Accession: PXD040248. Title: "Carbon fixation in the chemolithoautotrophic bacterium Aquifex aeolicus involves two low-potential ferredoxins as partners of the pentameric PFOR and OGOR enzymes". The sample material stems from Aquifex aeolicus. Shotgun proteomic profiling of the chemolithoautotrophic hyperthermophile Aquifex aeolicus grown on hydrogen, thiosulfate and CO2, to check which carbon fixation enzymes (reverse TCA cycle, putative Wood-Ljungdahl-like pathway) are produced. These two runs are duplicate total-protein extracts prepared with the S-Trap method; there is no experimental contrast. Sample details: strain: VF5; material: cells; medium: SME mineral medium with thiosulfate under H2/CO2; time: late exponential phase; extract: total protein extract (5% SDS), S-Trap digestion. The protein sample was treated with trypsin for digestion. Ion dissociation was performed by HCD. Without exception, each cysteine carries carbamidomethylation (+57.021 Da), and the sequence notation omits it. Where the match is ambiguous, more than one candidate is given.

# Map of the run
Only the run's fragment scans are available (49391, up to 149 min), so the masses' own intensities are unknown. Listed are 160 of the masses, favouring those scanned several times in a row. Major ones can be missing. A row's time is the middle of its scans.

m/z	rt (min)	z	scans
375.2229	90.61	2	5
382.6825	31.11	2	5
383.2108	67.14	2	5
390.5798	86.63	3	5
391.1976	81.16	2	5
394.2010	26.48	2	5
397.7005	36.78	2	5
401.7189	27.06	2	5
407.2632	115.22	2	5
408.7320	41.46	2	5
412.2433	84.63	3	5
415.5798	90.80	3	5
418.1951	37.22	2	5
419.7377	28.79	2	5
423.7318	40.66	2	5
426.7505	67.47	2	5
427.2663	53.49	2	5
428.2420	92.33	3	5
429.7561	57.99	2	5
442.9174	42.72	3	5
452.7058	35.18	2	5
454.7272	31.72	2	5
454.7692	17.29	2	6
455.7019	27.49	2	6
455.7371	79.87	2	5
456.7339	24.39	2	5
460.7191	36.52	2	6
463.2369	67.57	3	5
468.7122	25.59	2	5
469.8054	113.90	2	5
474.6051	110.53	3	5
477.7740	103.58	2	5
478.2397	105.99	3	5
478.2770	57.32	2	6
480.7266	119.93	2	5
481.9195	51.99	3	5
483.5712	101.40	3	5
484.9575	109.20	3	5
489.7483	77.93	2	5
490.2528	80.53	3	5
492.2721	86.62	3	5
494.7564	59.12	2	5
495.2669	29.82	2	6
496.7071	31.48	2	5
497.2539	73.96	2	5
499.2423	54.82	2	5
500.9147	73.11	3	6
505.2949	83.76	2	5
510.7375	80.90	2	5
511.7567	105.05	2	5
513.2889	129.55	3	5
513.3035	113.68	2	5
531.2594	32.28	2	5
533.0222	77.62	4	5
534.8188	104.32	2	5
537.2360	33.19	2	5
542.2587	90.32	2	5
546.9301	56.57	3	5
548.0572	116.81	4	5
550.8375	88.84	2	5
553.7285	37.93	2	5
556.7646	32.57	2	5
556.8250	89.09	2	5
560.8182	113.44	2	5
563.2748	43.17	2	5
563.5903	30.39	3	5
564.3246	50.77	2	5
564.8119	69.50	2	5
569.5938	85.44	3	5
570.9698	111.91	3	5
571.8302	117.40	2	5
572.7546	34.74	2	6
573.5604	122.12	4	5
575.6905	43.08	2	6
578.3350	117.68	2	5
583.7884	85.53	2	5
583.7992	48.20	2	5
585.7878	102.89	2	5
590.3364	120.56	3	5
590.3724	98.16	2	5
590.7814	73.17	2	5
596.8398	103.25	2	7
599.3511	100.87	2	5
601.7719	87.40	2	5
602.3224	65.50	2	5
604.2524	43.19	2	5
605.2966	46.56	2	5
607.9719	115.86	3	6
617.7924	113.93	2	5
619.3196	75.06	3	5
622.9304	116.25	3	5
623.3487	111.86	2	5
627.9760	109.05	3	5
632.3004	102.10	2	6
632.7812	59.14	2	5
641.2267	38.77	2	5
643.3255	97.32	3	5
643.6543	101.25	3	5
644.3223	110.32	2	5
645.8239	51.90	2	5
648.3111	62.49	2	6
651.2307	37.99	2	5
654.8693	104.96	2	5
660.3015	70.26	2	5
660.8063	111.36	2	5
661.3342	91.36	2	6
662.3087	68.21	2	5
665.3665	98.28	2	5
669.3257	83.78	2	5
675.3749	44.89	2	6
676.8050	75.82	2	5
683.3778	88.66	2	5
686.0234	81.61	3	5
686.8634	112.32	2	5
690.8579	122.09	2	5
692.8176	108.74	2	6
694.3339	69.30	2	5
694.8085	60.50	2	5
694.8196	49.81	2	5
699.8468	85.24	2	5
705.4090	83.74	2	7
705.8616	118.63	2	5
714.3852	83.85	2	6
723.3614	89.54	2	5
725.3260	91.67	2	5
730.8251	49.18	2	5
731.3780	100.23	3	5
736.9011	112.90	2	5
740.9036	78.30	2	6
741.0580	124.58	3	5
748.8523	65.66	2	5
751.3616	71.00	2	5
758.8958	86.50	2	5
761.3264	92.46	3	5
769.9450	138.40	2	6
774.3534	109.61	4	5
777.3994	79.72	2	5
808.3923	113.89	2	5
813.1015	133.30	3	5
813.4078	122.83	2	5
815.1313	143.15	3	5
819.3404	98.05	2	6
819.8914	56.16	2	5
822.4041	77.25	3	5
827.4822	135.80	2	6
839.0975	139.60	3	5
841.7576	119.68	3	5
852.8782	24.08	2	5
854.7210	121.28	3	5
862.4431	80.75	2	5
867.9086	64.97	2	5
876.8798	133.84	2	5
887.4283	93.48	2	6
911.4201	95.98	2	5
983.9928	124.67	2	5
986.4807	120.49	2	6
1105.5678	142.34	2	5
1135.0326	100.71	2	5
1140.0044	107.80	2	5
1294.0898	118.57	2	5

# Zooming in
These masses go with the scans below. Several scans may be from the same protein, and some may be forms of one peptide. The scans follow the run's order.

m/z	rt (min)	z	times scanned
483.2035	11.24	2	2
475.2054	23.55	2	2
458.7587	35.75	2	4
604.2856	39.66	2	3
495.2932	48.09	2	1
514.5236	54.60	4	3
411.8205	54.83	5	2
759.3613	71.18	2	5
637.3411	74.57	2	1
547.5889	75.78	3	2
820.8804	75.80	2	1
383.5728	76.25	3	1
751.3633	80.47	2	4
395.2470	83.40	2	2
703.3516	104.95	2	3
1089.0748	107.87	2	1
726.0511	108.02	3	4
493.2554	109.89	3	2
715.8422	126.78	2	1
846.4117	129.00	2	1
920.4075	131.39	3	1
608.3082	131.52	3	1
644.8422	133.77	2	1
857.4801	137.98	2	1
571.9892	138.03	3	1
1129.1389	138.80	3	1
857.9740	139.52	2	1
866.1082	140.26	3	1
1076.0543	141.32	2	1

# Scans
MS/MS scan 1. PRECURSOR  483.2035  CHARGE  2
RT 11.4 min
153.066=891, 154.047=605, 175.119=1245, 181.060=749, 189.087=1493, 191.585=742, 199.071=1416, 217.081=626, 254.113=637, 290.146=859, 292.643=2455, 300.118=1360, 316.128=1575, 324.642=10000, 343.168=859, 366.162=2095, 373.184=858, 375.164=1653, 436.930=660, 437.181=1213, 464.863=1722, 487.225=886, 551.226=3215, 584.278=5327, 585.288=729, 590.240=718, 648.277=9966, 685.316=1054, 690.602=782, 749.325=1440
Peptide call: ESTPNM(+15.99)DR
Match confidence: 99%
Source protein: 4-hydroxy-tetrahydrodipicolinate synthase (dapA, O67216)
Matched peaks: 175.12 [y1] | 290.15 [y2] | 437.18 [y3] | 551.23 [y4] | 648.28 [y5] | 324.64 [y5^2] | 749.33 [y6] | 375.16 [y6^2] | 217.08 [b2] | 373.18 [y3-CH4SO] | 487.23 [y4-CH4SO] | 584.28 [y5-CH4SO] | 292.64 [y5-CH4SO^2] | 316.13 [y5-NH3^2] | 343.17 [y6-CH4SO^2] | 366.16 [y6-H2O^2] | 199.07 [b2-H2O] | 300.12 [b3-H2O] | 189.09 [a2]

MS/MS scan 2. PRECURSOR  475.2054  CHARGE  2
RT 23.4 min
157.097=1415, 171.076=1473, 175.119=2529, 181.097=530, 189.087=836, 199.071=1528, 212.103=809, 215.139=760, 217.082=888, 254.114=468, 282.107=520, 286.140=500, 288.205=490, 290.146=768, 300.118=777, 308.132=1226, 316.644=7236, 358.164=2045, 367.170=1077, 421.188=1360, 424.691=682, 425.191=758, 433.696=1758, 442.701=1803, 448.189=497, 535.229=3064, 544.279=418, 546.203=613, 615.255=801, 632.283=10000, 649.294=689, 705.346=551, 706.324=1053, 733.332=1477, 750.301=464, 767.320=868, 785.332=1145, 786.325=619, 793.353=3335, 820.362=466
Against scan 1, this peptide measures about 16.00 Da lighter. Shared peaks include that scan's b2, y1 and y2. Shifted by that mass, divided by the ion's charge: that scan's y3 to 421.19, y4 to 535.23, y5 to 632.28, y5^2 to 316.64, y6 to 733.33.
Peptide call: ESTPNMDR
Match confidence: 99%
Source protein: 4-hydroxy-tetrahydrodipicolinate synthase (dapA, O67216)
Matched peaks: 175.12 [y1] | 290.15 [y2] | 421.19 [y3] | 535.23 [y4] | 632.28 [y5] | 316.64 [y5^2] | 733.33 [y6] | 367.17 [y6^2] | 820.36 [y7] | 217.08 [b2] | 615.26 [y5-NH3] | 308.13 [y5-NH3^2] | 358.16 [y6-H2O^2] | 199.07 [b2-H2O] | 300.12 [b3-H2O] | 189.09 [a2] | 212.10 [int(PN)] | 286.14 [int(STP)]

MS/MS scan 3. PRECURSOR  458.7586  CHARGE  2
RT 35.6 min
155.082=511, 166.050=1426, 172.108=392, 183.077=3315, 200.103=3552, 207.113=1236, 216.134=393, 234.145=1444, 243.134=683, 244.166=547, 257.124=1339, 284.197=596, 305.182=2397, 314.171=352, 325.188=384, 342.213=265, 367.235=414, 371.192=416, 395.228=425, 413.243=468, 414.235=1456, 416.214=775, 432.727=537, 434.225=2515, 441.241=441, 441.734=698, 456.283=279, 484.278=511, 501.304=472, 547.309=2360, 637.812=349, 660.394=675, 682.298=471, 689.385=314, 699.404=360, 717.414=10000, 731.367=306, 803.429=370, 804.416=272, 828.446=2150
Peptide call: INTSPGISK
Match confidence: 90%
Source protein: Sulphur oxidation protein SoxZ domain-containing protein (aq_1809, O67674)
Matched peaks: 234.15 [y2] | 501.30 [y5] | 689.39 [y7] | 803.43 [y8] | 416.21 [b4] | 216.13 [y2-H2O] | 484.28 [y5-NH3]

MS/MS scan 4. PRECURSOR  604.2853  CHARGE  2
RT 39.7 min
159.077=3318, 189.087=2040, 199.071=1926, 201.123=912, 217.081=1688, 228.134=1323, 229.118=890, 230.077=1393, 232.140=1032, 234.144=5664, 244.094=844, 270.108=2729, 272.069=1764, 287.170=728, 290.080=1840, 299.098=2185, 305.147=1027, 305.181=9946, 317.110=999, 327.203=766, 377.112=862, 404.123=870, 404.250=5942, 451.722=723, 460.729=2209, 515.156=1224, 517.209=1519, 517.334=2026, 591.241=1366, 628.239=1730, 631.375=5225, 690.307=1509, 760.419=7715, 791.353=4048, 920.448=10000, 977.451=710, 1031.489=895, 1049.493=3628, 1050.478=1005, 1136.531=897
Peptide call: ASECENIVASK
Match confidence: 99%
Source protein: 4-hydroxy-tetrahydrodipicolinate synthase (dapA, O67216)
Matched peaks: 234.14 [y2] | 305.18 [y3] | 404.25 [y4] | 517.33 [y5] | 631.38 [y6] | 760.42 [y7] | 920.45 [y8] | 460.73 [y8^2] | 1049.49 [y9] | 1136.53 [y10] | 159.08 [b2] | 287.17 [y3-H2O] | 451.72 [y8-H2O^2] | 1031.49 [y9-H2O] | 270.11 [b3-H2O] | 189.09 [int(SE-CO)] | 199.07 [int(SE-H2O)] | 217.08 [int(SE)] | 228.13 [int(NI)] | 244.09 [int(EN)] | 272.07 [int(EC-H2O)] | 290.08 [int(EC)] | 327.20 [int(NIV)] | 377.11 [int(SEC)] | 404.12 [int(CEN)] | 517.21 [int(CENI)]

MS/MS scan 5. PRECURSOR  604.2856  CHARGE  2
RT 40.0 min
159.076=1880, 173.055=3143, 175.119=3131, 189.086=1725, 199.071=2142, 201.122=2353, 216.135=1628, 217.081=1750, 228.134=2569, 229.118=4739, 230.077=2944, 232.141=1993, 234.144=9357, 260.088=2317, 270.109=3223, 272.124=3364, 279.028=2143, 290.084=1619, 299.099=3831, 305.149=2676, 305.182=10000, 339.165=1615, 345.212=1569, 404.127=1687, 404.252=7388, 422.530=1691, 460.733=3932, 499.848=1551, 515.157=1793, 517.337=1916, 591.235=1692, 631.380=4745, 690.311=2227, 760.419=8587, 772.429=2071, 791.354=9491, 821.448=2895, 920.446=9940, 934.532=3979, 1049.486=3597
Same precursor as scan 4 and at about the same time. The peaks in common include that scan's y3, y4, y5, y6, y7, y8, y8^2 and y9.
Peptide call: ASECENIVASK
Match confidence: 99%
Source protein: 4-hydroxy-tetrahydrodipicolinate synthase (dapA, O67216)
Matched peaks: 234.14 [y2] | 305.18 [y3] | 404.25 [y4] | 517.34 [y5] | 631.38 [y6] | 760.42 [y7] | 920.45 [y8] | 460.73 [y8^2] | 1049.49 [y9] | 159.08 [b2] | 216.14 [y2-H2O] | 270.11 [b3-H2O] | 189.09 [int(SE-CO)] | 199.07 [int(SE-H2O)] | 217.08 [int(SE)] | 228.13 [int(NI)]

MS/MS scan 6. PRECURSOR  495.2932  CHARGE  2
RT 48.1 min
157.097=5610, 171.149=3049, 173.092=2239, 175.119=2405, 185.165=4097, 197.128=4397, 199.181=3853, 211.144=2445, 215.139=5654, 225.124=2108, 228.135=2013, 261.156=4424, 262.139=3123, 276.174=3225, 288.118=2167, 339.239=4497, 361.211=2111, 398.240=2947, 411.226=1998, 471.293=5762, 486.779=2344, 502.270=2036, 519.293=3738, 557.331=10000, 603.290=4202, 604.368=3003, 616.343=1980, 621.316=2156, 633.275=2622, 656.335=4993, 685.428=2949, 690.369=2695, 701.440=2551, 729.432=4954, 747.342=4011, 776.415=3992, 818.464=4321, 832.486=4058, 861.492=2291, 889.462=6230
Peptide call: KYNLPLKN
Match confidence: 95%
Source protein: 4-hydroxy-tetrahydrodipicolinate synthase (dapA, O67216)
Matched peaks: 261.16 [y2] | 471.29 [y4] | 861.49 [y7] | 519.29 [b4] | 616.34 [b5] | 729.43 [b6] | 502.27 [b4-NH3] | 701.44 [a6] | 486.78 [precursor-NH3^2]

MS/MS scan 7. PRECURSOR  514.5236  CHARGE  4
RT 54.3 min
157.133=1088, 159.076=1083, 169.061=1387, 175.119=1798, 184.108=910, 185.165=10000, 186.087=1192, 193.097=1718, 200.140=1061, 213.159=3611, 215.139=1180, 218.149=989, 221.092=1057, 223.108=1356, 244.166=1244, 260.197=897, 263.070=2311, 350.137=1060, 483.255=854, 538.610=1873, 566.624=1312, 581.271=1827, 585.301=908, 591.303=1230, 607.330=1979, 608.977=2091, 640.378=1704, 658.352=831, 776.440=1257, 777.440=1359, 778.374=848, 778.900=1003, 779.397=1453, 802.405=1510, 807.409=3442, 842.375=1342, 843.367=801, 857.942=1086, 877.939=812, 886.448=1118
Peptide call: VIAGTGGNATHEAVHLTAHAK
Match confidence: 90%
Source protein: 4-hydroxy-tetrahydrodipicolinate synthase (dapA, O67216)
Matched peaks: 218.15 [y2] | 640.38 [y6] | 777.44 [y7] | 607.33 [y11^2] | 778.90 [y15^2] | 807.41 [y16^2] | 538.61 [y16^3] | 857.94 [y17^2] | 886.45 [y18^2] | 591.30 [y18^3] | 213.16 [b2] | 200.14 [y2-H2O] | 877.94 [y18-NH3^2] | 185.17 [a2] | 159.08 [int(GT)] | 186.09 [int(NA)] | 215.14 [int(LT)] | 779.40 [y15^2 isotope]

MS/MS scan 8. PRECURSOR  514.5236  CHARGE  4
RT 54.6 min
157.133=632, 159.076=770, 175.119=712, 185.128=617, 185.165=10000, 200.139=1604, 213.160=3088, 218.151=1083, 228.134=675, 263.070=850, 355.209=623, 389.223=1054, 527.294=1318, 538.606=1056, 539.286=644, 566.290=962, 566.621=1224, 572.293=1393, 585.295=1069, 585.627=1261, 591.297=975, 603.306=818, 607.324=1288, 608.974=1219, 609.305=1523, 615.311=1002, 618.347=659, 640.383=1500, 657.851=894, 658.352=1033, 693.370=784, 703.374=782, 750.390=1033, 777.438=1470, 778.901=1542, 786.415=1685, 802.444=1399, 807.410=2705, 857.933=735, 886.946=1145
Same precursor as scan 7 and at about the same time. Recurring here: that scan's y6, y7, y11^2, y15^2, y16^2, y16^3, y17^2 and y18^3.
Peptide call: VIAGTGGNATHEAVHLTAHAK
Match confidence: 99%
Source protein: 4-hydroxy-tetrahydrodipicolinate synthase (dapA, O67216)
Matched peaks: 218.15 [y2] | 355.21 [y3] | 527.29 [y5] | 640.38 [y6] | 777.44 [y7] | 389.22 [y7^2] | 607.32 [y11^2] | 657.85 [y12^2] | 693.37 [y13^2] | 750.39 [y14^2] | 778.90 [y15^2] | 807.41 [y16^2] | 538.61 [y16^3] | 857.93 [y17^2] | 572.29 [y17^3] | 591.30 [y18^3] | 213.16 [b2] | 200.14 [y2-H2O] | 185.17 [a2] | 157.13 [int(IA-CO)] | 159.08 [int(GT)] | 185.13 [int(IA)] | 658.35 [y12^2 isotope]

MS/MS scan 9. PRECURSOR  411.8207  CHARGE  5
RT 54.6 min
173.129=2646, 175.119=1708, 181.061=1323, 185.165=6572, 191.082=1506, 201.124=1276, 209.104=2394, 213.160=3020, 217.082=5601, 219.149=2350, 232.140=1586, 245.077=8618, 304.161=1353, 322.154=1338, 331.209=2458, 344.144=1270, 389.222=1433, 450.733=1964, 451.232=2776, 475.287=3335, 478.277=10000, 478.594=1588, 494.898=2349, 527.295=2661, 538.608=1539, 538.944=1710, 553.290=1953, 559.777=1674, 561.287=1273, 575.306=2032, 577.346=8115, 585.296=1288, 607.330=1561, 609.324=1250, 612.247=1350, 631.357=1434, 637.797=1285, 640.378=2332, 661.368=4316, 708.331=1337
Same neutral mass as scan 7, in a different charge state and at about the same time. Recurring here: that scan's b2, y6, y11^2 and y16^3.
Peptide call: VIAGTGGNATHEAVHLTAHAK
Match confidence: 90%
Source protein: 4-hydroxy-tetrahydrodipicolinate synthase (dapA, O67216)
Matched peaks: 527.30 [y5] | 640.38 [y6] | 389.22 [y7^2] | 607.33 [y11^2] | 538.61 [y16^3] | 213.16 [b2] | 201.12 [y2-NH3] | 185.17 [a2] | 538.94 [y16^3 isotope]

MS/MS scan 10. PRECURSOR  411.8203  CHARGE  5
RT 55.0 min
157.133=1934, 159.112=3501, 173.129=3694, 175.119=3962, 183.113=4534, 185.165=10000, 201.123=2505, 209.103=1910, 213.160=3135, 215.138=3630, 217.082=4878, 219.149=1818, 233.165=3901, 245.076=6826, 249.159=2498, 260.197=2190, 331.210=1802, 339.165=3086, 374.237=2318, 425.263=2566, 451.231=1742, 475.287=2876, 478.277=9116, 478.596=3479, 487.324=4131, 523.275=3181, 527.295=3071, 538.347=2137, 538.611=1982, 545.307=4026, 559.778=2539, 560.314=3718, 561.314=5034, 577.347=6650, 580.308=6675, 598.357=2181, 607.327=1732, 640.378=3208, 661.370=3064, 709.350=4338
Same neutral mass as scan 7, at another charge. Recurring here: that scan's b2, y6, y11^2 and y16^3.
Peptide call: VIAGTGGNATHEAVHLTAHAK
Match confidence: 90%
Source protein: 4-hydroxy-tetrahydrodipicolinate synthase (dapA, O67216)
Matched peaks: 527.30 [y5] | 640.38 [y6] | 607.33 [y11^2] | 538.61 [y16^3] | 213.16 [b2] | 201.12 [y2-NH3] | 185.17 [a2]

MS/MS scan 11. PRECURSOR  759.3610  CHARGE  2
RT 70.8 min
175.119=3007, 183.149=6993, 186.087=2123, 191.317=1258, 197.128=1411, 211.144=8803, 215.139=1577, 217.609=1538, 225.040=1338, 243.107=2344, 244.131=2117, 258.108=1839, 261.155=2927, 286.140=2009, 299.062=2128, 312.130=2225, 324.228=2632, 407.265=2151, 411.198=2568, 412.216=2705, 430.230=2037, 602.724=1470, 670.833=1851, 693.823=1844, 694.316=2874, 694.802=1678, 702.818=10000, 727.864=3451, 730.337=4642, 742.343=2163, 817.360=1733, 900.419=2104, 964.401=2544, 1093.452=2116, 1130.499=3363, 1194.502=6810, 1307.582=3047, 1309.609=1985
Peptide call: LPLTEM(+15.99)SPENENK
Match confidence: 99%
Source protein: 4-hydroxy-tetrahydrodipicolinate synthase (dapA, O67216)
Matched peaks: 261.16 [y2] | 730.34 [y6] | 817.36 [y7] | 964.40 [y8] | 1093.45 [y9] | 1194.50 [y10] | 1307.58 [y11] | 702.82 [y12^2] | 211.14 [b2] | 324.23 [b3] | 244.13 [y2-NH3] | 1130.50 [y10-CH4SO] | 407.27 [b4-H2O] | 183.15 [a2] | 197.13 [int(LT-H2O)] | 215.14 [int(LT)]

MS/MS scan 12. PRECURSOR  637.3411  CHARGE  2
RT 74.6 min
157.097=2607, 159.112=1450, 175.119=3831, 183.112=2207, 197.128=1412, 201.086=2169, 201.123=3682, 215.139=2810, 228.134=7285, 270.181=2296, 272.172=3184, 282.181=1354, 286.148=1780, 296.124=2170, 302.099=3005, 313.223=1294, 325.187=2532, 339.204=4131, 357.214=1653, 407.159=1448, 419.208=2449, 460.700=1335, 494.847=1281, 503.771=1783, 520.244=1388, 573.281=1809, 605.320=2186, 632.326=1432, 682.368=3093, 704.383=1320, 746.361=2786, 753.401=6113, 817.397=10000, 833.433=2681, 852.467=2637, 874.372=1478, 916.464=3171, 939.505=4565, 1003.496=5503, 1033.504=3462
Peptide call: GVISVANNVM(+15.99)PR picked at isotope +1
Match confidence: 99%
Source protein: 4-hydroxy-tetrahydrodipicolinate synthase (dapA, O67216)
Matched peaks: 175.12 [y1] | 272.17 [y2] | 419.21 [y3] | 632.33 [y5] | 746.36 [y6] | 817.40 [y7] | 916.46 [y8] | 1003.50 [y9] | 157.10 [b2] | 270.18 [b3] | 357.21 [b4] | 682.37 [y6-CH4SO] | 753.40 [y7-CH4SO] | 852.47 [y8-CH4SO] | 939.51 [y9-CH4SO] | 339.20 [b4-H2O]

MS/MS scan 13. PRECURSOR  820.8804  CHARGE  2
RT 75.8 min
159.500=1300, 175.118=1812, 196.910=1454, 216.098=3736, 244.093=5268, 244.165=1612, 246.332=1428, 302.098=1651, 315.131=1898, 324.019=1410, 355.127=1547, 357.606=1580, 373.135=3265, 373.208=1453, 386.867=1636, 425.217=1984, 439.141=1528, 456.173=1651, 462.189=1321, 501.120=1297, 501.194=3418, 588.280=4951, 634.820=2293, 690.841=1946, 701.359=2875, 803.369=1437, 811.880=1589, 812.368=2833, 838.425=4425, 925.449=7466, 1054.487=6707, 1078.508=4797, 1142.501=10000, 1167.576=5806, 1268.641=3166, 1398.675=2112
Peptide call: NEETLESHIYYSR
Match confidence: 99%
Source protein: Uracil phosphoribosyltransferase (upp, O67914)
Matched peaks: 175.12 [y1] | 425.22 [y3] | 588.28 [y4] | 701.36 [y5] | 838.43 [y6] | 925.45 [y7] | 1054.49 [y8] | 1167.58 [y9] | 1268.64 [y10] | 634.82 [y10^2] | 244.09 [b2] | 373.14 [b3] | 355.13 [b3-H2O] | 456.17 [b4-H2O] | 462.19 [b8-NH3^2] | 216.10 [a2] | 811.88 [precursor-H2O^2] | 812.37 [precursor-NH3^2]

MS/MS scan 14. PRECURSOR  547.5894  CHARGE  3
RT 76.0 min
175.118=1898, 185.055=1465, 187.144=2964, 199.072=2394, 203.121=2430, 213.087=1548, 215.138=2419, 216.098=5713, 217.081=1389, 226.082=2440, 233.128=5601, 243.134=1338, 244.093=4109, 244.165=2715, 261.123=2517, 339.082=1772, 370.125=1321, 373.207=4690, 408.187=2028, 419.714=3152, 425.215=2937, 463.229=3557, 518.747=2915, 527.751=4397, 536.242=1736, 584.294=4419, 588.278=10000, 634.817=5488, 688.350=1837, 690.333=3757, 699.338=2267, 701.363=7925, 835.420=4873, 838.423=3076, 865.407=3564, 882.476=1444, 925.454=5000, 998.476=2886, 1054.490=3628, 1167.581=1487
The same neutral mass as scan 13, in a different charge state and at about the same time. Recurring here: that scan's y3, y4, y5, y6, y7, y8, y9 and y10^2.
Peptide call: NEETLESHIYYSR
Match confidence: 99%
Source protein: Uracil phosphoribosyltransferase (upp, O67914)
Matched peaks: 175.12 [y1] | 425.22 [y3] | 588.28 [y4] | 701.36 [y5] | 838.42 [y6] | 419.71 [y6^2] | 925.45 [y7] | 463.23 [y7^2] | 1054.49 [y8] | 527.75 [y8^2] | 1167.58 [y9] | 584.29 [y9^2] | 634.82 [y10^2] | 699.34 [y11^2] | 244.09 [b2] | 408.19 [y3-NH3] | 518.75 [y8-H2O^2] | 690.33 [y11-H2O^2] | 226.08 [b2-H2O] | 216.10 [a2] | 187.14 [int(TL-CO)] | 199.07 [int(ES-H2O)] | 215.14 [int(TL)] | 217.08 [int(ES)] | 243.13 [int(LE)]

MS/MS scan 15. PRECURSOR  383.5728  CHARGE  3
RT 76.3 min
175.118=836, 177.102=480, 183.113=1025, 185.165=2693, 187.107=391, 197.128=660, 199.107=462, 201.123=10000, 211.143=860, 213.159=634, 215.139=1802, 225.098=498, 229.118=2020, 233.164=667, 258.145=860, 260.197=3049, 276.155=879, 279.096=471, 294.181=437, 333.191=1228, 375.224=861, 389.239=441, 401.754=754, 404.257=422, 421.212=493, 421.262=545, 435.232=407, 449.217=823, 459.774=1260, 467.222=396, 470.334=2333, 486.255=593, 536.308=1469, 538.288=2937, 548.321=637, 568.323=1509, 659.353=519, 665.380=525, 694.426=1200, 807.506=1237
Peptide call: IVELSHPLIK
Match confidence: 99%
Source protein: Uracil phosphoribosyltransferase (upp, O67914)
Matched peaks: 260.20 [y2] | 470.33 [y4] | 694.43 [y6] | 807.51 [y7] | 404.26 [y7^2] | 213.16 [b2] | 459.77 [y8-H2O^2] | 185.17 [a2] | 435.23 [int(LSHP)] | 467.22 [int(ELSH)]

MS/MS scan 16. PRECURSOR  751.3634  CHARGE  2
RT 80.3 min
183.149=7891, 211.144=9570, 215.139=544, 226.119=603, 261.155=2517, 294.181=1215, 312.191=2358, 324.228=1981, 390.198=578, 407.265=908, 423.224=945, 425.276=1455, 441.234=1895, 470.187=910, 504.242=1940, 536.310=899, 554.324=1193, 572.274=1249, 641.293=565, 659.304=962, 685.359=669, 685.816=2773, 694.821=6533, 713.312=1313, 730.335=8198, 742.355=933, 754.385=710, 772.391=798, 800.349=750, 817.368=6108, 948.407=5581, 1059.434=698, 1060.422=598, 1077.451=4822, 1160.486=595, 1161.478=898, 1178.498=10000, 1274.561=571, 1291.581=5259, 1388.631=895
Against scan 11, this peptide measures about 16.00 Da lighter. Shared peaks include that scan's b2, b3, y2, y6 and y7. Moved by the same mass, divided by the ion's charge: scan 11's y8 to 948.41, y9 to 1077.45, y10 to 1178.50, y11 to 1291.58, y12^2 to 694.82.
Peptide call: LPLTEMSPENENK
Match confidence: 99%
Source protein: 4-hydroxy-tetrahydrodipicolinate synthase (dapA, O67216)
Matched peaks: 261.16 [y2] | 390.20 [y3] | 504.24 [y4] | 730.34 [y6] | 817.37 [y7] | 948.41 [y8] | 1077.45 [y9] | 1178.50 [y10] | 1291.58 [y11] | 1388.63 [y12] | 694.82 [y12^2] | 211.14 [b2] | 324.23 [b3] | 425.28 [b4] | 685.36 [b6] | 772.39 [b7] | 713.31 [y6-NH3] | 800.35 [y7-NH3] | 1059.43 [y9-H2O] | 1060.42 [y9-NH3] | 1160.49 [y10-H2O] | 1161.48 [y10-NH3] | 1274.56 [y11-NH3] | 685.82 [y12-H2O^2] | 407.27 [b4-H2O] | 536.31 [b5-H2O] | 754.39 [b7-H2O] | 183.15 [a2] | 742.36 [precursor-H2O^2] | 215.14 [int(LT)] | 294.18 [int(PLT-H2O)] | 312.19 [int(PLT)] | 441.23 [int(PLTE)] | 470.19 [int(PENE)] | 572.27 [int(PLTEM)] | 659.30 [int(PLTEMS)]

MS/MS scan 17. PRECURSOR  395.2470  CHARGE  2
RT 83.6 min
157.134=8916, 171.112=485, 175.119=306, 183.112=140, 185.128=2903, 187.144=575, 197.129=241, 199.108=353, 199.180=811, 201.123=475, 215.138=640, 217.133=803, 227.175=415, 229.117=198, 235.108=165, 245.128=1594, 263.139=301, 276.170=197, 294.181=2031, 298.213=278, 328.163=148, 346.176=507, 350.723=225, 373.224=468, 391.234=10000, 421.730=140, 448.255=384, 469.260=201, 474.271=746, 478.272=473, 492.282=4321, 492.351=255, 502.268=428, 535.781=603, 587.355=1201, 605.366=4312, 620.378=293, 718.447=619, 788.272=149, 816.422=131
Peptide call: ALITPFK
Match confidence: 99%
Source protein: 4-hydroxy-tetrahydrodipicolinate synthase (dapA, O67216)
Matched peaks: 294.18 [y2] | 391.23 [y3] | 492.28 [y4] | 605.37 [y5] | 718.45 [y6] | 185.13 [b2] | 298.21 [b3] | 276.17 [y2-H2O] | 373.22 [y3-H2O] | 474.27 [y4-H2O] | 587.36 [y5-H2O] | 350.72 [y6-H2O^2] | 157.13 [a2] | 171.11 [int(TP-CO)] | 187.14 [int(IT-CO)] | 197.13 [int(IT-H2O)] | 199.11 [int(TP)] | 199.18 [int(LI-CO)] | 215.14 [int(IT)] | 217.13 [int(PF-CO)] | 227.18 [int(LI)] | 245.13 [int(PF)] | 328.16 [int(TPF-H2O)] | 346.18 [int(TPF)]

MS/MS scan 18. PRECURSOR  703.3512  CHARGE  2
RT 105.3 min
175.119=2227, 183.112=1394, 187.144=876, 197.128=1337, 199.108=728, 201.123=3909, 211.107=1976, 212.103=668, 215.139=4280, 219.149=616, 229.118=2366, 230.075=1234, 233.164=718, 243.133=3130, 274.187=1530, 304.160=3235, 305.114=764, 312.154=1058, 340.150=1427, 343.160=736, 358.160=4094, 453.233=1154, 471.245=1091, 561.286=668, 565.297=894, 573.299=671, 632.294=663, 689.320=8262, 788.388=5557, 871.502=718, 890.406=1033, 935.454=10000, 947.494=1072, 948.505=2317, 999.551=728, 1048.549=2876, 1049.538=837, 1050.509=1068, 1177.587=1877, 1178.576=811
Peptide call: EVEIFVGNVDER
Match confidence: 99%
Source protein: Uracil phosphoribosyltransferase (upp, O67914)
Matched peaks: 175.12 [y1] | 304.16 [y2] | 632.29 [y5] | 689.32 [y6] | 788.39 [y7] | 935.45 [y8] | 1048.55 [y9] | 1177.59 [y10] | 229.12 [b2] | 358.16 [b3] | 471.25 [b4] | 211.11 [b2-H2O] | 340.15 [b3-H2O] | 453.23 [b4-H2O] | 201.12 [a2] | 215.14 [int(EI-CO)] | 243.13 [int(EI)]

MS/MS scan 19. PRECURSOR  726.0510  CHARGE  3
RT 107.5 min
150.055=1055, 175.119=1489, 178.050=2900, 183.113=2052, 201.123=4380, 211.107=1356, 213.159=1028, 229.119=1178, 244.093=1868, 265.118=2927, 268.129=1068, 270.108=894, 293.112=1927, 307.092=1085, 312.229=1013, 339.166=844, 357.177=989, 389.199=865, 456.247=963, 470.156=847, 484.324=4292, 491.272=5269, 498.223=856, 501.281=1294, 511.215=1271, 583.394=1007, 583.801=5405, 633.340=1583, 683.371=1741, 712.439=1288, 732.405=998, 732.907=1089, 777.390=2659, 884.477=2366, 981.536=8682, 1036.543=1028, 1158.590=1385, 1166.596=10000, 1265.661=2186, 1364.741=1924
Peptide call: EVGADGALVVVPYYNKPTQR
Match confidence: 90%
Source protein: 4-hydroxy-tetrahydrodipicolinate synthase (dapA, O67216)
Matched peaks: 175.12 [y1] | 501.28 [y4] | 1166.60 [y9] | 583.80 [y9^2] | 1265.66 [y10] | 633.34 [y10^2] | 1364.74 [y11] | 732.41 [y12^2] | 229.12 [b2] | 357.18 [b4] | 211.11 [b2-H2O] | 268.13 [b3-H2O] | 339.17 [b4-H2O] | 511.22 [b6-H2O] | 201.12 [a2] | 213.16 [int(LV)] | 244.09 [int(GAD)] | 312.23 [int(LVV)] | 732.91 [y12^2 isotope]

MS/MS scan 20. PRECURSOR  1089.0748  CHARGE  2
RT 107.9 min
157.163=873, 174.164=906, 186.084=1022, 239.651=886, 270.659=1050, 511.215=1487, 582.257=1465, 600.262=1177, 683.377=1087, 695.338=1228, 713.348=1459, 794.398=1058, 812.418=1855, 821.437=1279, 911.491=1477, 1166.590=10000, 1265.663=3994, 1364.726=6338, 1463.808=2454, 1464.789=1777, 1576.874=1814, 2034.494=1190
Peptide call: EVGADGALVVVPYYNKPTQR picked at isotope +1
Match confidence: 90%
Source protein: 4-hydroxy-tetrahydrodipicolinate synthase (dapA, O67216)
Matched peaks: 1166.59 [y9] | 1265.66 [y10] | 1364.73 [y11] | 1463.81 [y12] | 1576.87 [y13] | 600.26 [b7] | 713.35 [b8] | 812.42 [b9] | 911.49 [b10] | 511.22 [b6-H2O] | 582.26 [b7-H2O] | 695.34 [b8-H2O] | 794.40 [b9-H2O]

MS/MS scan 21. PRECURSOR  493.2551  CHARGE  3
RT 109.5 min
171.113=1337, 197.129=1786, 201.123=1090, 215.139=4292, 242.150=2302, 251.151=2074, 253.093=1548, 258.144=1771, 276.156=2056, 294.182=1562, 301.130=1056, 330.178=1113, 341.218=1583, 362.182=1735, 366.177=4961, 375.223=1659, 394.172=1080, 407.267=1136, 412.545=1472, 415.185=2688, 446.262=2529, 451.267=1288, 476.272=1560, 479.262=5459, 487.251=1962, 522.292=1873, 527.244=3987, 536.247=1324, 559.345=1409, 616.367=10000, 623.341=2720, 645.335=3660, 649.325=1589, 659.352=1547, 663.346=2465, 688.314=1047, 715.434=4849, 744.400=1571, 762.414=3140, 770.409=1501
Peptide call: EIHYYLHDLFK
Match confidence: 90%
Source protein: 4-hydroxy-tetrahydrodipicolinate synthase (dapA, O67216)
Matched peaks: 294.18 [y2] | 407.27 [y3] | 522.29 [y4] | 659.35 [y5] | 330.18 [y5^2] | 412.55 [y9^3] | 536.25 [b8^2] | 362.18 [b3-H2O] | 688.31 [b5-H2O] | 527.24 [b8-H2O^2] | 215.14 [a2] | 487.25 [precursor-H2O^3] | 366.18 [int(LHD)] | 479.26 [int(LHDL)]

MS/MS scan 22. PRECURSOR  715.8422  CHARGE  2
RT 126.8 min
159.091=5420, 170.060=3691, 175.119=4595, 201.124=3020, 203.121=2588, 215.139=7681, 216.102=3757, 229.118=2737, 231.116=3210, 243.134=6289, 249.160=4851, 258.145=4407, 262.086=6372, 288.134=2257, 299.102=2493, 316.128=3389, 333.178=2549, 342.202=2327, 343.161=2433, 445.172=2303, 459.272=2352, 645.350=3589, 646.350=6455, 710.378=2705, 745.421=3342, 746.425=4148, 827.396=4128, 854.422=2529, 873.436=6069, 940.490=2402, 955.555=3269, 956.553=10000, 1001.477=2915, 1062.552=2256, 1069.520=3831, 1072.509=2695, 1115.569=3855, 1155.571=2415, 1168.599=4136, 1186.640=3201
Peptide call: TCVEISVDTMFK picked at isotope +1
Match confidence: 80%
Source protein: 4-hydroxy-tetrahydrodipicolinate synthase (dapA, O67216), if the peptide is right
Matched peaks: 827.40 [y7] | 940.49 [y8] | 1069.52 [y9] | 1168.60 [y10] | 262.09 [b2]

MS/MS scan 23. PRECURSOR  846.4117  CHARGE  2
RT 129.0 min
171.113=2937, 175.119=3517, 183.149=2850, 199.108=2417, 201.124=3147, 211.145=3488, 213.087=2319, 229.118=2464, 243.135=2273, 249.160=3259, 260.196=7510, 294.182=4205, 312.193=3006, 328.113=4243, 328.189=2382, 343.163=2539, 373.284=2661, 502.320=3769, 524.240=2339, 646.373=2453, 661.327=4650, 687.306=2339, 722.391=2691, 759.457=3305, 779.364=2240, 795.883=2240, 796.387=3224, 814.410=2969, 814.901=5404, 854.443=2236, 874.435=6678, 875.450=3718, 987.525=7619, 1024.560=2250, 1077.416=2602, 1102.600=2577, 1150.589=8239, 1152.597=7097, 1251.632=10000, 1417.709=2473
Peptide call: DDPLTYLNVSNEGVR
Match confidence: 99%
Source protein: Acetoin utilization protein (acuC2, O67877)
Matched peaks: 175.12 [y1] | 661.33 [y6] | 874.44 [y8] | 987.53 [y9] | 1150.59 [y10] | 1251.63 [y11] | 328.11 [b3] | 722.39 [y13-H2O^2] | 524.24 [b5-H2O] | 687.31 [b6-H2O] | 294.18 [int(PLT-H2O)] | 312.19 [int(PLT)]

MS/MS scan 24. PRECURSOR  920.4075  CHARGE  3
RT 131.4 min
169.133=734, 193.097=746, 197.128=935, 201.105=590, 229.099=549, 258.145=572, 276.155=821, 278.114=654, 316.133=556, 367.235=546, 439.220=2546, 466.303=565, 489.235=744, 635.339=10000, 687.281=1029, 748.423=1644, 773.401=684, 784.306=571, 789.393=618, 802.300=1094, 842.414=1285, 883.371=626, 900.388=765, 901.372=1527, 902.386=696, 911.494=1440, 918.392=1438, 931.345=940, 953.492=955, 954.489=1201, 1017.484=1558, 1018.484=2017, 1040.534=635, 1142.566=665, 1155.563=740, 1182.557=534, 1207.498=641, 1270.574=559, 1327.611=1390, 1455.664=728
Peptide call: GYGYTYNVPMSAGAGDDEYIPVYEK
Match confidence: 99%
Source protein: Acetoin utilization protein (acuC2, O67877)
Matched peaks: 276.16 [y2] | 439.22 [y3] | 635.34 [y5] | 748.42 [y6] | 911.49 [y7] | 1040.53 [y8] | 1155.56 [y9] | 1270.57 [y10] | 1327.61 [y11] | 1455.66 [y13] | 278.11 [b3] | 918.39 [b8] | 258.15 [y2-H2O] | 687.28 [b6-H2O] | 802.30 [b7-NH3] | 900.39 [b8-H2O] | 901.37 [b8-NH3] | 193.10 [a2] | 169.13 [int(VP-CO)] | 197.13 [int(VP)] | 201.11 [int(PM-CO)] | 229.10 [int(PM)] | 316.13 [int(PMS)] | 489.24 [int(PVYE)]

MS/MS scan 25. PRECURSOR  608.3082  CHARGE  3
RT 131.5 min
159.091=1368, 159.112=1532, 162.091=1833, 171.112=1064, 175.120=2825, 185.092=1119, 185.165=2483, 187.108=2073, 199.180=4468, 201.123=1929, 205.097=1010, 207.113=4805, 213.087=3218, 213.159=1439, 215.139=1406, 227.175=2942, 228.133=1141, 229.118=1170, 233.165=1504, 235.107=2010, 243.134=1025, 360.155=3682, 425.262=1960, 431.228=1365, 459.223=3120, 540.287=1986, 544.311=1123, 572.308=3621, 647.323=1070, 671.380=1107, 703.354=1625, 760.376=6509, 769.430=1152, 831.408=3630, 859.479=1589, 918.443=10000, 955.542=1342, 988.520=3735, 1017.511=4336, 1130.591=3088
Peptide call: FSPDFVLVSAGYDLHR
Match confidence: 99%
Source protein: Acetoin utilization protein (acuC2, O67877)
Matched peaks: 175.12 [y1] | 425.26 [y3] | 540.29 [y4] | 703.35 [y5] | 760.38 [y6] | 831.41 [y7] | 918.44 [y8] | 1017.51 [y9] | 1130.59 [y10] | 235.11 [b2] | 207.11 [a2] | 159.11 [int(VS-CO)] | 185.09 [int(SP)] | 185.17 [int(VL-CO)] | 187.11 [int(VS)] | 201.12 [int(DL-CO)] | 213.09 [int(PD)] | 213.16 [int(VL)] | 229.12 [int(DL)] | 360.16 [int(PDF)] | 459.22 [int(PDFV)] | 572.31 [int(PDFVL)] | 671.38 [int(PDFVLV)]

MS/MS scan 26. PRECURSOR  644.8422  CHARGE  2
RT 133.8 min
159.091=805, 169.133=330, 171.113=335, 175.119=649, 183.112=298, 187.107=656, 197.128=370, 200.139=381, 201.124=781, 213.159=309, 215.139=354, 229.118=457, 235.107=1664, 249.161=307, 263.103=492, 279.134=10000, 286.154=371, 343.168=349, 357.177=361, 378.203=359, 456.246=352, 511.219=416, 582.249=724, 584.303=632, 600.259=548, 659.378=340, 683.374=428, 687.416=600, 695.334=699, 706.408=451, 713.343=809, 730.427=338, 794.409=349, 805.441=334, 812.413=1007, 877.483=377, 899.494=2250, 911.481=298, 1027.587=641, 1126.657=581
Compared with scan 19, the neutral mass is about 887.46 Da lighter. The peaks in common include that scan's b2 and b4. Shifted by that mass: that scan's y9 to 279.13 (y2 here), y10 to 378.20 (y3 here).
Peptide call: EVGADGALVVVPY
Match confidence: 99%
Source protein: 4-hydroxy-tetrahydrodipicolinate synthase (dapA, O67216)
Matched peaks: 279.13 [y2] | 378.20 [y3] | 229.12 [b2] | 357.18 [b4] | 600.26 [b7] | 713.34 [b8] | 812.41 [b9] | 911.48 [b10] | 511.22 [b6-H2O] | 582.25 [b7-H2O] | 695.33 [b8-H2O] | 794.41 [b9-H2O] | 201.12 [a2] | 169.13 [int(VP-CO)] | 197.13 [int(VP)] | 213.16 [int(LV)]

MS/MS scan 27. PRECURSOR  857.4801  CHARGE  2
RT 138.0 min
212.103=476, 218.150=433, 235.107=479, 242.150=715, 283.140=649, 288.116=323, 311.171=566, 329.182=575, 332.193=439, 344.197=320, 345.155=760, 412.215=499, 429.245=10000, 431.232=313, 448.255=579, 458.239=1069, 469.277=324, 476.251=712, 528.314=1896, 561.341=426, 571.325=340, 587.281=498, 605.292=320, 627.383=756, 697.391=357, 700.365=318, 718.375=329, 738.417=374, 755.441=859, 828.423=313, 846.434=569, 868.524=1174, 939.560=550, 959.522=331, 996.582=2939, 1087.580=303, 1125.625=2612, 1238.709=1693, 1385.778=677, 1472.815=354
Peptide call: AGLSFLEGALQVVPNAK
Match confidence: 99%
Source protein: Uracil phosphoribosyltransferase (upp, O67914)
Matched peaks: 218.15 [y2] | 332.19 [y3] | 429.25 [y4] | 528.31 [y5] | 627.38 [y6] | 755.44 [y7] | 868.52 [y8] | 939.56 [y9] | 996.58 [y10] | 1125.63 [y11] | 1238.71 [y12] | 1385.78 [y13] | 1472.82 [y14] | 242.15 [b3] | 329.18 [b4] | 476.25 [b5] | 718.38 [b7] | 846.43 [b9] | 959.52 [b10] | 1087.58 [b11] | 412.22 [y4-NH3] | 738.42 [y7-NH3] | 311.17 [b4-H2O] | 458.24 [b5-H2O] | 571.33 [b6-H2O] | 700.37 [b7-H2O] | 828.42 [b9-H2O] | 448.26 [a5] | 212.10 [int(PN)] | 235.11 [int(SF)] | 283.14 [int(PNA)]

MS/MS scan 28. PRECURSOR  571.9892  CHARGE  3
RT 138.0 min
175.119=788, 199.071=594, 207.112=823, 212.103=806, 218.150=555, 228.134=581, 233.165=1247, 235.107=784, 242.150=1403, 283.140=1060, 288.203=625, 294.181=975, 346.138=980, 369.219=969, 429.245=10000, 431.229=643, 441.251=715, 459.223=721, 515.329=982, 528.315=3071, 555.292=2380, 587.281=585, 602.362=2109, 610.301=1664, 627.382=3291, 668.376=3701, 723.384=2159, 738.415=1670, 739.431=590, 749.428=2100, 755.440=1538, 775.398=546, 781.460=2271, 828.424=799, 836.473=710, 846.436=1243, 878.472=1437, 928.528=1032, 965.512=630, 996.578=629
Same neutral mass as scan 27, in a different charge state and at about the same time. Shared peaks include scan 27's b3, b9, y2, y4, y5, y6, y7 and y10.
Peptide call: AGLSFLEGALQVVPNAK
Match confidence: 99%
Source protein: Uracil phosphoribosyltransferase (upp, O67914)
Matched peaks: 218.15 [y2] | 429.25 [y4] | 528.32 [y5] | 627.38 [y6] | 755.44 [y7] | 996.58 [y10] | 242.15 [b3] | 775.40 [b8] | 846.44 [b9] | 738.42 [y7-NH3] | 828.42 [b9-H2O] | 207.11 [int(SF-CO)] | 212.10 [int(PN)] | 228.13 [int(QV)] | 235.11 [int(SF)] | 283.14 [int(PNA)]
Likely also present: IIHMDLLEFSNIIR, charge 3, m/z 571.98; its peaks: 175.12 [y1] | 288.20 [y2] | 515.33 [y4] | 602.36 [y5] | 610.30 [b5] | 723.38 [b6] | 749.43 [y6] | 836.47 [b7] | 878.47 [y7] | 965.51 [b8]

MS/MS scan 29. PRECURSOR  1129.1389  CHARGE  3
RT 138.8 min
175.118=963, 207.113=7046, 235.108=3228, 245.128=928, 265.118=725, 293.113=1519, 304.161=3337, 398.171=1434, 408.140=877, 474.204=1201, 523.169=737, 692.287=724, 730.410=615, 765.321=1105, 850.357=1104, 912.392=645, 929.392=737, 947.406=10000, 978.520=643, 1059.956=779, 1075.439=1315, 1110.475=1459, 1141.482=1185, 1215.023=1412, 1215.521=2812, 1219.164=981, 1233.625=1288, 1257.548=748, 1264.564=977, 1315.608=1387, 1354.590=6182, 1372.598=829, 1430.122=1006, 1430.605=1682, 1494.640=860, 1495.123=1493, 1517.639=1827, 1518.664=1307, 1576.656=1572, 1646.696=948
Peptide call: SFYEDDTVFYFSTHEYPFYPGTGSEDER
Match confidence: 99%
Source protein: Acetoin utilization protein (acuC2, O67877)
Matched peaks: 175.12 [y1] | 304.16 [y2] | 692.29 [y6] | 850.36 [y8] | 947.41 [y9] | 474.20 [y9^2] | 1110.48 [y10] | 1257.55 [y11] | 1354.59 [y12] | 1517.64 [y13] | 1646.70 [y14] | 1059.96 [y18^2] | 1141.48 [y19^2] | 1215.02 [y20^2] | 1264.56 [y21^2] | 1372.60 [y23^2] | 1430.12 [y24^2] | 1494.64 [y25^2] | 235.11 [b2] | 398.17 [b3] | 929.39 [y9-H2O] | 207.11 [a2] | 245.13 [int(PF)] | 265.12 [int(YE-CO)] | 293.11 [int(YE)] | 408.14 [int(YED)] | 523.17 [int(YEDD)] | 1215.52 [y20^2 isotope]

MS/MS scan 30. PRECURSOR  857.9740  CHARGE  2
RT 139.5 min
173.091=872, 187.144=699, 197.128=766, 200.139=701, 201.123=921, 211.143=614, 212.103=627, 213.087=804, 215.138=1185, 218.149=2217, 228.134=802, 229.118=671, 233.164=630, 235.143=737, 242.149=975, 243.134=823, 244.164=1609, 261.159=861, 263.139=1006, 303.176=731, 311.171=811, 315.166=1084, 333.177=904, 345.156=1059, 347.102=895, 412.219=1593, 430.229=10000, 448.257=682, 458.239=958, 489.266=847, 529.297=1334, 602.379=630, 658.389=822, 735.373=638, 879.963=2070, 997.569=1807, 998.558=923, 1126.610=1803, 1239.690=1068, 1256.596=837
Compared with scan 28, this peptide measures about 0.99 Da heavier. Recurring here: that scan's b3 and y2. Moved by the same mass: scan 28's y4 to 430.23, y5 to 529.30, y10 to 997.57.
Peptide call: AGLSFLEGALQVVPN(+0.98)AK
Match confidence: 99%
Source protein: Uracil phosphoribosyltransferase (upp, O67914)
Matched peaks: 218.15 [y2] | 333.18 [y3] | 430.23 [y4] | 529.30 [y5] | 997.57 [y10] | 1126.61 [y11] | 1239.69 [y12] | 242.15 [b3] | 200.14 [y2-H2O] | 201.12 [y2-NH3] | 315.17 [y3-H2O] | 412.22 [y4-H2O] | 311.17 [b4-H2O] | 458.24 [b5-H2O] | 197.13 [int(VP)] | 213.09 [int(PN(+0.98))] | 215.14 [int(LE-CO)] | 228.13 [int(QV)] | 233.16 [int(FL-CO)] | 243.13 [int(LE)] | 261.16 [int(FL)]

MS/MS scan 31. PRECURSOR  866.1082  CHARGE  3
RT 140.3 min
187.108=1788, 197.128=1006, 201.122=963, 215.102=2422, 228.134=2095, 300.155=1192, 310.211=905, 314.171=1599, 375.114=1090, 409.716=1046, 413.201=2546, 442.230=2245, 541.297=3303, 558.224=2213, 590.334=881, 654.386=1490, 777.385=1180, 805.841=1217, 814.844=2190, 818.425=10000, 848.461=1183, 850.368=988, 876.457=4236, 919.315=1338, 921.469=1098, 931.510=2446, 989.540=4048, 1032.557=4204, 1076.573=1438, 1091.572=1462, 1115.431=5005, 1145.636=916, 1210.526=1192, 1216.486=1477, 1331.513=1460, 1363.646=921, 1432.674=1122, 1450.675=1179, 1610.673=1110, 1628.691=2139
Peptide call: RLGESFSVLSGDDSLTLPMMALGAK picked at isotope +1
Match confidence: 90%
Source protein: 4-hydroxy-tetrahydrodipicolinate synthase (dapA, O67216)
Matched peaks: 590.33 [y6] | 818.43 [y8] | 409.72 [y8^2] | 931.51 [y9] | 1032.56 [y10] | 1145.64 [y11] | 777.39 [b7] | 876.46 [b8] | 989.54 [b9] | 1076.57 [b10] | 1363.65 [b13] | 1450.68 [b14] | 201.12 [y2-NH3] | 1432.67 [b14-H2O] | 848.46 [a8] | 187.11 [int(SV)] | 300.16 [int(LGE)] | 375.11 [int(SGDD)]

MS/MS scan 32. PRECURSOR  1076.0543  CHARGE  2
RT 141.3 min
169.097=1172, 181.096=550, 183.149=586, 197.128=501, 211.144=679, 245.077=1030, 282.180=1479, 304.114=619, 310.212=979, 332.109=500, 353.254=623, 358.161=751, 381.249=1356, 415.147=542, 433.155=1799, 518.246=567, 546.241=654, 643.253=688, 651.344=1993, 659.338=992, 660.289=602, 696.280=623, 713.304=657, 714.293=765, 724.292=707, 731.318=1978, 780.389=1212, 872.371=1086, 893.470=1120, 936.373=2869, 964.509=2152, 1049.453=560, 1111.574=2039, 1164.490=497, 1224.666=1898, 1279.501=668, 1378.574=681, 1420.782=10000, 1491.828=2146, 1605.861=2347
Peptide call: TSDELNAPVLFALEGGYNLK
Match confidence: 99%
Source protein: Acetoin utilization protein (acuC2, O67877)
Matched peaks: 651.34 [y6] | 780.39 [y7] | 893.47 [y8] | 964.51 [y9] | 1111.57 [y10] | 1224.67 [y11] | 1420.78 [y13] | 1491.83 [y14] | 1605.86 [y15] | 304.11 [b3] | 433.16 [b4] | 546.24 [b5] | 660.29 [b6] | 731.32 [b7] | 415.15 [b4-H2O] | 643.25 [b6-NH3] | 713.30 [b7-H2O] | 714.29 [b7-NH3] | 518.25 [a5] | 169.10 [int(AP)] | 197.13 [int(PV)] | 245.08 [int(DE)] | 310.21 [int(PVL)] | 332.11 [int(SDE)] | 358.16 [int(DEL)] | 381.25 [int(APVL)]

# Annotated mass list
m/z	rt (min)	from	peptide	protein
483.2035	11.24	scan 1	ESTPNM(+15.99)DR	dapA
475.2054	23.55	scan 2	ESTPNMDR	dapA
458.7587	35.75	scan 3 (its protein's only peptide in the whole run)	INTSPGISK	Sulphur oxidation protein SoxZ domain-containing protein (O67674) (rests on one peptide)
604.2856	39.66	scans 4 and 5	ASECENIVASK	dapA
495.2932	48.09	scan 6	KYNLPLKN	dapA
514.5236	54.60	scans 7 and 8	VIAGTGGNATHEAVHLTAHAK	dapA
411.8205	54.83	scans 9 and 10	VIAGTGGNATHEAVHLTAHAK	dapA
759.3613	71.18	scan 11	LPLTEM(+15.99)SPENENK	dapA
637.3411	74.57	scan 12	GVISVANNVM(+15.99)PR picked at isotope +1	dapA
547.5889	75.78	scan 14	NEETLESHIYYSR	upp
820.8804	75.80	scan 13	NEETLESHIYYSR	upp
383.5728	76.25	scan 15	IVELSHPLIK	upp
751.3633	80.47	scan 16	LPLTEMSPENENK	dapA
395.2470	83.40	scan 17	ALITPFK	dapA
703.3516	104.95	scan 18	EVEIFVGNVDER	upp
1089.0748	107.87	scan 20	EVGADGALVVVPYYNKPTQR picked at isotope +1	dapA
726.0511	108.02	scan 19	EVGADGALVVVPYYNKPTQR	dapA
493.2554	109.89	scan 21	EIHYYLHDLFK	dapA
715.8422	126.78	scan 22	TCVEISVDTMFK picked at isotope +1 (uncertain)	dapA, if the peptide is right
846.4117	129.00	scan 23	DDPLTYLNVSNEGVR	acuC2
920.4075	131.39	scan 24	GYGYTYNVPMSAGAGDDEYIPVYEK	acuC2
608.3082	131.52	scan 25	FSPDFVLVSAGYDLHR	acuC2
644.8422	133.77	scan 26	EVGADGALVVVPY	dapA
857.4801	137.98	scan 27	AGLSFLEGALQVVPNAK	upp
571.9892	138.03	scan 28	AGLSFLEGALQVVPNAK	upp
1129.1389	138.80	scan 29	SFYEDDTVFYFSTHEYPFYPGTGSEDER	acuC2
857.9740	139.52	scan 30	AGLSFLEGALQVVPN(+0.98)AK	upp
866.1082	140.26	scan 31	RLGESFSVLSGDDSLTLPMMALGAK picked at isotope +1	dapA
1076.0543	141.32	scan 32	TSDELNAPVLFALEGGYNLK	acuC2

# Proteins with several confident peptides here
- Scans 1, 2, 4, 5, 6, 7, 8, 9, 10, 11, 12, 16, 17, 19, 20, 21, 26 and 31: 11 peptides of 4-hydroxy-tetrahydrodipicolinate synthase (dapA, O67216). These scans cover residues 8-14, 72-112, 151-169, 176-212, 231-241, 268-280 and 287-294 of its 294 residues. Scan 22 may belong here too.
- Scans 13, 14, 15, 18, 27, 28 and 30: 4 peptides of Uracil phosphoribosyltransferase (upp, O67914). These scans cover residues 2-11, 78-94, 103-115 and 173-184 of its 208 residues.
- Scans 23, 24, 25, 29 and 32: 5 peptides of Acetoin utilization protein (acuC2, O67877). These scans cover residues 172-199, 204-228, 237-267 and 276-295 of its 310 residues.